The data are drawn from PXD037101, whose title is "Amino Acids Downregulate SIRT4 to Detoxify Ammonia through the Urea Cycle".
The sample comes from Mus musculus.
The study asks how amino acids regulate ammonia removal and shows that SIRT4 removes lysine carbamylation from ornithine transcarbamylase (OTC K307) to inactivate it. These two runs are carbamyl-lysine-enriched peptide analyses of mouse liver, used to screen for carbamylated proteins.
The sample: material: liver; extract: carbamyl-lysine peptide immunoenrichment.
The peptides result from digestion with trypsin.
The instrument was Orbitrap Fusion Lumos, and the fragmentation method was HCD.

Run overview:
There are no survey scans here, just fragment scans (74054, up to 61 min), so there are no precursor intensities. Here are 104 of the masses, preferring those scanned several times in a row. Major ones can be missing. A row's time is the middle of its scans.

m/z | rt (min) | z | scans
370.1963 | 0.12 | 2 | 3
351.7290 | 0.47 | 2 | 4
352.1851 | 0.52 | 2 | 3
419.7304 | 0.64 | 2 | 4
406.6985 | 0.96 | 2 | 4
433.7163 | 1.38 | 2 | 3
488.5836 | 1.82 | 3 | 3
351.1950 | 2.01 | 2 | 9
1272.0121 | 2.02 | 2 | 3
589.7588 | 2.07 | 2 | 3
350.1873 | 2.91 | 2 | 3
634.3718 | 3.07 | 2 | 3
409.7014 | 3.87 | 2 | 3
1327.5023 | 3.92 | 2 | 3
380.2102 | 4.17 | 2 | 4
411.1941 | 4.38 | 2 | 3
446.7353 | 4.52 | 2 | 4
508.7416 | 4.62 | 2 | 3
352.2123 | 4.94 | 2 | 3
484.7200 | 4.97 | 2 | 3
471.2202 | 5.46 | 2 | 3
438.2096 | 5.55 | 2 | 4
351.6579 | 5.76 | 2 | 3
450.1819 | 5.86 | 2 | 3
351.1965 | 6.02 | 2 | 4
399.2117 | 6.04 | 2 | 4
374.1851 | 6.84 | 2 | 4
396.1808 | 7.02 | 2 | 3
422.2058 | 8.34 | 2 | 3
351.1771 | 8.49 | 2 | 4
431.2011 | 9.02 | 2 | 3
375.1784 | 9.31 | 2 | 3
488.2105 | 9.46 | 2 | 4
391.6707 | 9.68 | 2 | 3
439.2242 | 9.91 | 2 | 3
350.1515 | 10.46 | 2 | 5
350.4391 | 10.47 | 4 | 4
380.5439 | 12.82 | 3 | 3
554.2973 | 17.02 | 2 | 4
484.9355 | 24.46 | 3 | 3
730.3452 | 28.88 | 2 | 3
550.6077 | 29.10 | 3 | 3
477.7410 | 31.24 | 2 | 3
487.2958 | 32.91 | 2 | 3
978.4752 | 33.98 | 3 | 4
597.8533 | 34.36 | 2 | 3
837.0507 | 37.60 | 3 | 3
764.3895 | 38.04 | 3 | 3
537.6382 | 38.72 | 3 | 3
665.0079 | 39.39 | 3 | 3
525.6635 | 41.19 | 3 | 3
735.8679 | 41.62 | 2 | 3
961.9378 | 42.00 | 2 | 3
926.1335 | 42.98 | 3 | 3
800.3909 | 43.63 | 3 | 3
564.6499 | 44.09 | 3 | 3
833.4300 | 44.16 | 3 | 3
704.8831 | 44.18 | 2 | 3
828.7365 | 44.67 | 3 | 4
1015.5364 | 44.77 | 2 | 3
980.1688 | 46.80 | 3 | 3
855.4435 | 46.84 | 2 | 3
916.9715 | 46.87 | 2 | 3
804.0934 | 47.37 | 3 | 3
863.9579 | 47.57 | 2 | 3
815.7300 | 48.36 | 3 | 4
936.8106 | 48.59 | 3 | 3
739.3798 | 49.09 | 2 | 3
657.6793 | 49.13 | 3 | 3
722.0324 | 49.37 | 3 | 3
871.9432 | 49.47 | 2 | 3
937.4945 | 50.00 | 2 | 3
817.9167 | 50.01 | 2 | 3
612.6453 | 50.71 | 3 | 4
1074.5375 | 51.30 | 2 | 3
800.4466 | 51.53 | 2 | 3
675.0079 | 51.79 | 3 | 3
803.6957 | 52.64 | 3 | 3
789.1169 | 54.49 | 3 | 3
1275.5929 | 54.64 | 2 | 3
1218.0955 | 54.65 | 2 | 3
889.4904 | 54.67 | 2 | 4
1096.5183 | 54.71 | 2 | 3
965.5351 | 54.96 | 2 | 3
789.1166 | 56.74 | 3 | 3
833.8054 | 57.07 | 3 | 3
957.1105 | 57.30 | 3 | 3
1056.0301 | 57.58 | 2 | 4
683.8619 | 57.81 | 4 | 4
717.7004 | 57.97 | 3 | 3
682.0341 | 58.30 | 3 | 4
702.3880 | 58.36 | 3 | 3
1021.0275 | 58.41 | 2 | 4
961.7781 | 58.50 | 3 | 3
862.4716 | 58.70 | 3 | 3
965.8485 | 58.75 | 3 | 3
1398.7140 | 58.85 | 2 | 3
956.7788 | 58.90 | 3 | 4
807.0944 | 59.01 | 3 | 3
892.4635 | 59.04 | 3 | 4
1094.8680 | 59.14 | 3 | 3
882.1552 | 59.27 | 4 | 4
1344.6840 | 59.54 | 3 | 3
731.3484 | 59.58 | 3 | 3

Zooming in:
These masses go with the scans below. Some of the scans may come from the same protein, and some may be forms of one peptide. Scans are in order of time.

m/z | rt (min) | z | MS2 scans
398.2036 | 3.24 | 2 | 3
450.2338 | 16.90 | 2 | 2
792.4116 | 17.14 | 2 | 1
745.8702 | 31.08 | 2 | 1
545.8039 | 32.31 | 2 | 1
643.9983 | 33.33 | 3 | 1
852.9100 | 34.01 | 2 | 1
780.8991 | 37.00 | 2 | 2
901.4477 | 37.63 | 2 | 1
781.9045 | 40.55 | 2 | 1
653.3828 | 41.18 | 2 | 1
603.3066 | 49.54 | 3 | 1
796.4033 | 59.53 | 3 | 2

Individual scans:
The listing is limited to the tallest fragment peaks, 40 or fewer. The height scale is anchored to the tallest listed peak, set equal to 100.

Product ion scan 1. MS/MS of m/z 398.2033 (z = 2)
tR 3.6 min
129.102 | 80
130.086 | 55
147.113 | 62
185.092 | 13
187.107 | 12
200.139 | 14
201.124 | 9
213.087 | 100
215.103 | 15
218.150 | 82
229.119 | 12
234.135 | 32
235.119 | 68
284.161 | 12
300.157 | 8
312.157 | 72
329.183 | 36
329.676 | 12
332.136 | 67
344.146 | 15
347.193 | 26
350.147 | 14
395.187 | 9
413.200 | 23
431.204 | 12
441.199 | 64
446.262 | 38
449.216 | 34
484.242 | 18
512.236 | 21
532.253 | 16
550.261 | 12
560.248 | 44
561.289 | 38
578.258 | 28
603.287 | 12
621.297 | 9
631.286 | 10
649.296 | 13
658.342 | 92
Best candidate: HPDVEAK
Estimated probability: 0.99
Source protein: Cytochrome P450 2A12 (Cyp2a12, P56593)
Labelled peaks:
  129.102 y1-18
  130.086 y1-17
  147.113 y1
  185.092 int PD-28
  187.107 int DV-28
  200.139 y2-18
  201.124 y2-17
  213.087 int PD
  215.103 int DV
  218.150 y2
  229.119 int VE
  235.119 b2
  300.157 int VEA
  312.157 int PDV
  329.183 y3-18
  329.676 y6^2
  332.136 b3-18
  344.146 int DVE
  347.193 y3
  350.147 b3
  431.204 b4-18
  441.199 int PDVE
  446.262 y4
  449.216 b4
  512.236 int PDVEA
  550.261 a5
  560.248 b5-18
  561.289 y5
  578.258 b5
  621.297 a6
  631.286 b6-18
  649.296 b6
  658.342 y6

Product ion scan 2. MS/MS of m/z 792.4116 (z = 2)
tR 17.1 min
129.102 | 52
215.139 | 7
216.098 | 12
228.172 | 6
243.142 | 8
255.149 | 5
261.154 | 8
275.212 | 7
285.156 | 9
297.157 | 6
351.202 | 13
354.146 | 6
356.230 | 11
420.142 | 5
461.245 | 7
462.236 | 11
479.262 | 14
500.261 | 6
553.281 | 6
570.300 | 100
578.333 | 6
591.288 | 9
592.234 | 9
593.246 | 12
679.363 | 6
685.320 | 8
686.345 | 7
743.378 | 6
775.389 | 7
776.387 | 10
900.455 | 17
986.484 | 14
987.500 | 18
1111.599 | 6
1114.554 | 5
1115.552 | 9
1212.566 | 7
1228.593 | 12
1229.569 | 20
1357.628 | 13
Best candidate: VKQNQSTLDPNSPR
Estimated probability: 0.90
Source protein: Cytochrome P450 2A12 (Cyp2a12, P56593)
Labelled peaks:
  228.172 b2
  255.149 y2-17
  356.230 b3
  553.281 y5-17
  570.300 y5
  685.320 y6
  986.484 y9
  1114.554 y10
  1228.593 y11

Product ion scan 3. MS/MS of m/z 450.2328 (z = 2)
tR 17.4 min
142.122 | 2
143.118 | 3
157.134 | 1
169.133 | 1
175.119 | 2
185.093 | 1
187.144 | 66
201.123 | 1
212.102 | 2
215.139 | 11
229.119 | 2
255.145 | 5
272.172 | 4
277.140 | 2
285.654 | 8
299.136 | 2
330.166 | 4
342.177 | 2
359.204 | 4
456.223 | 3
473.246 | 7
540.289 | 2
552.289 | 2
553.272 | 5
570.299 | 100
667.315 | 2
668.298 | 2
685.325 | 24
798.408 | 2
Best candidate: TLDPNSPR
Estimated probability: 0.99
Source protein: Cytochrome P450 2A12 (Cyp2a12, P56593) (or a close relative)
Labelled peaks:
  175.119 y1
  185.093 int SP
  187.144 a2
  201.123 int LD-28
  212.102 int PN
  215.139 b2
  229.119 int LD
  255.145 y2-17
  272.172 y2
  277.140 y5-17^2
  285.654 y5^2
  299.136 int PNS
  330.166 b3
  342.177 y3-17
  359.204 y3
  456.223 y4-17
  473.246 y4
  552.289 y5-18
  553.272 y5-17
  570.299 y5
  667.315 y6-18
  668.298 y6-17
  685.325 y6
  798.408 y7

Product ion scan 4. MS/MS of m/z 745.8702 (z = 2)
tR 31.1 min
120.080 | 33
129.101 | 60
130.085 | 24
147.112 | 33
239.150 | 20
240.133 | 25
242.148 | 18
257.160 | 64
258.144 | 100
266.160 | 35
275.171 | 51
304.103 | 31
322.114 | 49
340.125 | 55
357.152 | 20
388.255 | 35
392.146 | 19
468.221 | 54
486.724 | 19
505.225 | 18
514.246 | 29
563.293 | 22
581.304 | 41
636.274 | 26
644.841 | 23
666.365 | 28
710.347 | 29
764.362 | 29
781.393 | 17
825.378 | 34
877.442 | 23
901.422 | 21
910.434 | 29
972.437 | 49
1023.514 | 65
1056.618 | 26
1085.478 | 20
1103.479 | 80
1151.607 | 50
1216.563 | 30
Best candidate: DSHKLEDFMIQK
Estimated probability: 0.99
Source protein: Cytochrome P450 2A12 (Cyp2a12, P56593)
Labelled peaks:
  120.080 F immonium
  129.101 y1-18
  130.085 y1-17
  147.112 y1
  242.148 int IQ
  257.160 y2-18
  258.144 y2-17
  266.160 int HK
  275.171 y2
  322.114 b3-18
  340.125 b3
  388.255 y3
  392.146 int EDF
  468.221 b4
  486.724 b8^2
  505.225 int LEDF
  563.293 b5-18
  581.304 b5
  644.841 y10^2
  666.365 y5
  710.347 b6
  764.362 y6-17
  781.393 y6
  825.378 b7
  910.434 y7
  972.437 b8
  1023.514 y8
  1085.478 b9-18
  1103.479 b9
  1151.607 y9
  1216.563 b10

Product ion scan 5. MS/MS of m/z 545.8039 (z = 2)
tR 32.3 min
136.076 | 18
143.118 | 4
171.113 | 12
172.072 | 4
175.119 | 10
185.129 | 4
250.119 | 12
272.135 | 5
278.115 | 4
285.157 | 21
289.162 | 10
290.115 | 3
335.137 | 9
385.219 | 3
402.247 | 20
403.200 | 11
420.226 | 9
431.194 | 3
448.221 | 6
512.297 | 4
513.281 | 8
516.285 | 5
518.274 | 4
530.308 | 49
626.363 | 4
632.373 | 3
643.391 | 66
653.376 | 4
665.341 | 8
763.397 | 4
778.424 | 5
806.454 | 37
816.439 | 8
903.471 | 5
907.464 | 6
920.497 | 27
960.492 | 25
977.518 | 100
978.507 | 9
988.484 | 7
Best candidate: IGNYLQLNR
Estimated probability: 0.99
Source protein: Cytochrome P450 2A12 (Cyp2a12, P56593)
Labelled peaks:
  136.076 Y immonium
  143.118 a2
  171.113 b2
  172.072 int GN
  175.119 y1
  250.119 int NY-28
  272.135 y2-17
  278.115 int NY
  285.157 b3
  289.162 y2
  335.137 int GNY
  385.219 y3-17
  402.247 y3
  420.226 a4
  431.194 b4-17
  448.221 b4
  512.297 y4-18
  513.281 y4-17
  530.308 y4
  626.363 y5-17
  643.391 y5
  806.454 y6
  903.471 y7-17
  920.497 y7
  960.492 y8-17
  977.518 y8

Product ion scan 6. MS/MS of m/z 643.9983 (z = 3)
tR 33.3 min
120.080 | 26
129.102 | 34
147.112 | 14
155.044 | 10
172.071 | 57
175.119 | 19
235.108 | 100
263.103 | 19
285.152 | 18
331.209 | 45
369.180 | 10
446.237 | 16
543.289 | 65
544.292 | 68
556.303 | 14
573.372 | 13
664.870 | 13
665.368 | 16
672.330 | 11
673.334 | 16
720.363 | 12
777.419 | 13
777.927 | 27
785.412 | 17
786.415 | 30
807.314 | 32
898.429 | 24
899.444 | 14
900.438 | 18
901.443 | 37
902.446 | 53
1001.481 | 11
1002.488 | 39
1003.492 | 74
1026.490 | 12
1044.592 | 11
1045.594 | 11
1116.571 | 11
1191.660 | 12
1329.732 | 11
Best candidate: DFNPQHFLDDKGQLKK
Estimated probability: 0.90
Source protein: Cytochrome P450 2A12 (Cyp2a12, P56593)
Labelled peaks:
  120.080 F immonium
  129.102 y1-18
  147.112 y1
  235.108 a2
  263.103 b2
  573.372 y5
  664.870 y11^2
  665.368 y11^2 iso1
  777.419 y13^2
  1044.592 y9
  1045.594 y9 iso1
  1191.660 y10

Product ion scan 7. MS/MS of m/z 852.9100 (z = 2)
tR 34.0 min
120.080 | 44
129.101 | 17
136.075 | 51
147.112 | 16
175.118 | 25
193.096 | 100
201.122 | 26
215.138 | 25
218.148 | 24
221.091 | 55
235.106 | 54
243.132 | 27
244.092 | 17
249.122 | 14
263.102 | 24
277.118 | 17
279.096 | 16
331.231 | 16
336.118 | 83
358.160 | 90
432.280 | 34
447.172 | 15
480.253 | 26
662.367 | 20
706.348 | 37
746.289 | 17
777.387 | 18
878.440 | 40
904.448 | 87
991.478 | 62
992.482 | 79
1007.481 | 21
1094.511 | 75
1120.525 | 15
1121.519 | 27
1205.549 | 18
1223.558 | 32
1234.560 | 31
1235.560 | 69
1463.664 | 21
Best candidate: LEDINESPTPEGFTR
Estimated probability: 0.99
Source protein: Cytochrome P450 2A12 (Cyp2a12, P56593)
Labelled peaks:
  120.080 F immonium
  175.118 y1
  215.138 a2
  243.132 b2
  358.160 b3
  480.253 y4
  706.348 y6
  904.448 y8
  991.478 y9
  1120.525 y10
  1234.560 y11

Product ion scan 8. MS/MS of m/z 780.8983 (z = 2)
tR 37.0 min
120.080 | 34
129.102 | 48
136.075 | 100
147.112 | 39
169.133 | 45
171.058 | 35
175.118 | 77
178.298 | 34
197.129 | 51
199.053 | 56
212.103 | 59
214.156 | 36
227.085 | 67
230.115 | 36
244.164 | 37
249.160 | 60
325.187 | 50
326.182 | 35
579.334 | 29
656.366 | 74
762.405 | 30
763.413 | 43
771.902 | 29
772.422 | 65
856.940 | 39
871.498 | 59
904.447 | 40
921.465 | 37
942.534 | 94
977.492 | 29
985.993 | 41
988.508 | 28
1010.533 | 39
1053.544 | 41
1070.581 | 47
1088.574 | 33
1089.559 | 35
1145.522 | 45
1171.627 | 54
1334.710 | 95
Best candidate: unassigned

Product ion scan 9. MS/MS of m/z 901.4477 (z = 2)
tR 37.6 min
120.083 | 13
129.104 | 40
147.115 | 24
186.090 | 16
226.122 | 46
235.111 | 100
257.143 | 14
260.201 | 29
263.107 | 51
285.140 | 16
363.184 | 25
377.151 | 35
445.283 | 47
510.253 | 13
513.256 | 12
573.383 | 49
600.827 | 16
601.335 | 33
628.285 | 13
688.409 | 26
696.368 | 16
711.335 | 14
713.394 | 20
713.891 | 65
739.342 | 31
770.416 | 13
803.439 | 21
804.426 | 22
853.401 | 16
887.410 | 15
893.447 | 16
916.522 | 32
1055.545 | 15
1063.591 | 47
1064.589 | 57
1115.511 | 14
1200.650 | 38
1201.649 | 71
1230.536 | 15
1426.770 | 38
Relative to scan 6, the neutral mass is about 128.09 Da lighter. The peaks in common include that scan's b2 and y1. Shifted by that mass, divided by the ion's charge: scan 6's y5 to 445.283 (y4 here), y10 to 1063.591 (y9 here), y11^2 to 600.827 (y10^2 here).
Best candidate: DFNPQHFLDDKGQLK
Estimated probability: 0.99
Source protein: Cytochrome P450 2A12 (Cyp2a12, P56593)
Labelled peaks:
  120.083 F immonium
  129.104 y1-18
  147.115 y1
  186.090 int GQ
  226.122 int PQ
  235.111 a2
  257.143 int HF-28
  260.201 y2
  263.107 b2
  285.140 int HF
  363.184 int PQH
  377.151 b3
  445.283 y4
  510.253 int PQHF
  513.256 int HFLD
  573.383 y5
  600.827 y10^2
  688.409 y6
  713.394 y12^2
  770.416 y13^2
  803.439 y7
  916.522 y8
  1063.591 y9
  1064.589 y9 iso1
  1200.650 y10

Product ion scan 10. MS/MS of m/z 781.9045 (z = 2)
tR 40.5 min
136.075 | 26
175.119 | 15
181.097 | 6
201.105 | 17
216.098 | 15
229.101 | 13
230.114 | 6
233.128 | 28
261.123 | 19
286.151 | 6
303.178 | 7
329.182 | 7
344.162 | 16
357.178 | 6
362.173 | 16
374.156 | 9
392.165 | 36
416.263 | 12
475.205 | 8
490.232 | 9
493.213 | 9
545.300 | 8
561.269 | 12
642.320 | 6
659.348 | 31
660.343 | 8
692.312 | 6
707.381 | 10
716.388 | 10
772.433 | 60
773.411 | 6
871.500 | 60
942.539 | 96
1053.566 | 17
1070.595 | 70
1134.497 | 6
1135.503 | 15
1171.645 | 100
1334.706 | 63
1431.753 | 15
Best candidate: MPYTQAVINEIQR
Estimated probability: 0.99
Source protein: Cytochrome P450 2A12 (Cyp2a12, P56593)
Labelled peaks:
  136.075 Y immonium
  175.119 y1
  201.105 a2
  229.101 b2
  230.114 int TQ
  233.128 int PY-28
  261.123 int PY
  286.151 y2-17
  303.178 y2
  344.162 int PYT-18
  357.178 int INE
  362.173 int PYT
  374.156 b3-18
  392.165 b3
  416.263 y3
  475.205 b4-18
  490.232 int PYTQ
  493.213 b4
  545.300 y4
  561.269 int PYTQA
  642.320 y5-17
  659.348 y5
  692.312 b6
  707.381 y12-18^2
  716.388 y12^2
  772.433 y6
  871.500 y7
  942.539 y8
  1053.566 y9-17
  1070.595 y9
  1171.645 y10
  1334.706 y11
  1431.753 y12

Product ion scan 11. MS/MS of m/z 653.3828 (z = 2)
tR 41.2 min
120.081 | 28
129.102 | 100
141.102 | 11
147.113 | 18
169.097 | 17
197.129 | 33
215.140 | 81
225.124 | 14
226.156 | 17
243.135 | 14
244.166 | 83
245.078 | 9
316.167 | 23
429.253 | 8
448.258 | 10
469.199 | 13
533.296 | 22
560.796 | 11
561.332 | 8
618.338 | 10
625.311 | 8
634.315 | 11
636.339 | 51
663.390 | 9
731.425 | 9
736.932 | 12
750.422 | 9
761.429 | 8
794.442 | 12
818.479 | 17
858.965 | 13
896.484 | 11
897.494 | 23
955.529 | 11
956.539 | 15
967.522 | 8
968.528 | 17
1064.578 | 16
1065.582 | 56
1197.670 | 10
Best candidate: KIPAFLPFSTGK
Estimated probability: 0.90
Source protein: Cytochrome P450 2A12 (Cyp2a12, P56593)
Labelled peaks:
  120.081 F immonium
  129.102 y1-18
  147.113 y1
  636.339 y6
  896.484 y8
  967.522 y9
  1064.578 y10

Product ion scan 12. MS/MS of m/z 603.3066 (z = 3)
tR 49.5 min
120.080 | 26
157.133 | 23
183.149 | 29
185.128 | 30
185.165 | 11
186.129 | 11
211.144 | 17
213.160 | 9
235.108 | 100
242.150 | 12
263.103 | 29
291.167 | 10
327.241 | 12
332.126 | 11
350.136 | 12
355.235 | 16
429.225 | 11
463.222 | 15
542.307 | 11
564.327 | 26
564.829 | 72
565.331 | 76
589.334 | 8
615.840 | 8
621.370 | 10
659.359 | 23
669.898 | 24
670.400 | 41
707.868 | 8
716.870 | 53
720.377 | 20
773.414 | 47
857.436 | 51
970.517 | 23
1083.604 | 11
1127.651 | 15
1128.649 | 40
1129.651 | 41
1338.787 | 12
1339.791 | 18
Best candidate: DFIDSFLIHMQK[+57.0215]EK
Estimated probability: 0.45
Could also be: DFIDSFLIHMQKEK[+57.0215] [0.25]; anything else [0.30]
Source protein: Cytochrome P450 2A12 (Cyp2a12, P56593), if the peptide is right
Labelled peaks, assuming the first:
  120.080 F immonium
  235.108 a2
  263.103 b2
  332.126 int DSF-18
  350.136 int DSF
  429.225 y6^2
  463.222 int FIDS
  542.307 y8^2
  589.334 y4
  615.840 y9^2
  659.359 y10^2
  707.868 y11-18^2
  716.870 y11^2
  720.377 y5
  773.414 y12^2
  857.436 y6
  970.517 y7
  1083.604 y8

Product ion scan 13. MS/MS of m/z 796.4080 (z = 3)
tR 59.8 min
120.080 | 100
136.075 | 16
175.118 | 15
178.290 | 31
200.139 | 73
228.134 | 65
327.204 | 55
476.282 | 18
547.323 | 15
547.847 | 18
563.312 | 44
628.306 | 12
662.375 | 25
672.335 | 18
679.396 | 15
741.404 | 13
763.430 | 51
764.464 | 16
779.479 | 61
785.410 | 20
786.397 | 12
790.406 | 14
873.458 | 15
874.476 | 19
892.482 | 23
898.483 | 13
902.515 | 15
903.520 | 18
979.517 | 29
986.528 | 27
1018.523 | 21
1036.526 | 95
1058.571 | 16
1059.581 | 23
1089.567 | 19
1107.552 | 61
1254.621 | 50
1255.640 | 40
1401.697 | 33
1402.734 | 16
Best candidate: NLVMTSLNLFFAGSETVSSTLR
Estimated probability: 0.90
Source protein: Cytochrome P450 2A12 (Cyp2a12, P56593)
Labelled peaks:
  120.080 F immonium
  175.118 y1
  200.139 a2
  228.134 b2
  327.204 b3
  476.282 y4
  563.312 y5
  628.306 b6-18
  662.375 y6
  741.404 b7-18
  763.430 y7
  790.406 precursor-18^3
  873.458 b8
  874.476 y8-18
  892.482 y8
  979.517 y9
  986.528 b9
  1018.523 y10-18
  1036.526 y10
  1089.567 y11-18
  1107.552 y11
  1254.621 y12
  1401.697 y13

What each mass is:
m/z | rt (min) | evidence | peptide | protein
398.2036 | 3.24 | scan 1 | HPDVEAK | Cyp2a12
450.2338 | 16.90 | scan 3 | TLDPNSPR | Cyp2a12 (or a close relative)
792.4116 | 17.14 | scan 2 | VKQNQSTLDPNSPR | Cyp2a12
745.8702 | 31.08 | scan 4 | DSHKLEDFMIQK | Cyp2a12
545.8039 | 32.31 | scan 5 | IGNYLQLNR | Cyp2a12
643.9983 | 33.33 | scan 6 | DFNPQHFLDDKGQLKK | Cyp2a12
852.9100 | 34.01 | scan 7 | LEDINESPTPEGFTR | Cyp2a12
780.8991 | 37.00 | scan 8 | unknown | -
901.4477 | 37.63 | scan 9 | DFNPQHFLDDKGQLK | Cyp2a12
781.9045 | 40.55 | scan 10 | MPYTQAVINEIQR | Cyp2a12
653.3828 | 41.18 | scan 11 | KIPAFLPFSTGK | Cyp2a12
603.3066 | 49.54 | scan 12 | DFIDSFLIHMQK[+57.0215]EK (only a guess) | Cyp2a12, if the peptide is right
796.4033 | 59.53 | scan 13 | NLVMTSLNLFFAGSETVSSTLR | Cyp2a12

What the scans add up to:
- Scans 1, 2, 3, 4, 5, 6, 7, 9, 10, 11 and 13: 11 peptides of Cytochrome P450 2A12 (Cyp2a12, P56593). These scans cover residues 42-50, 239-264, 288-309, 318-324, 347-359, 408-434 and 466-480 of its 492 residues. 1 of the peptides could also come from a close relative. Scan 12 may belong here too.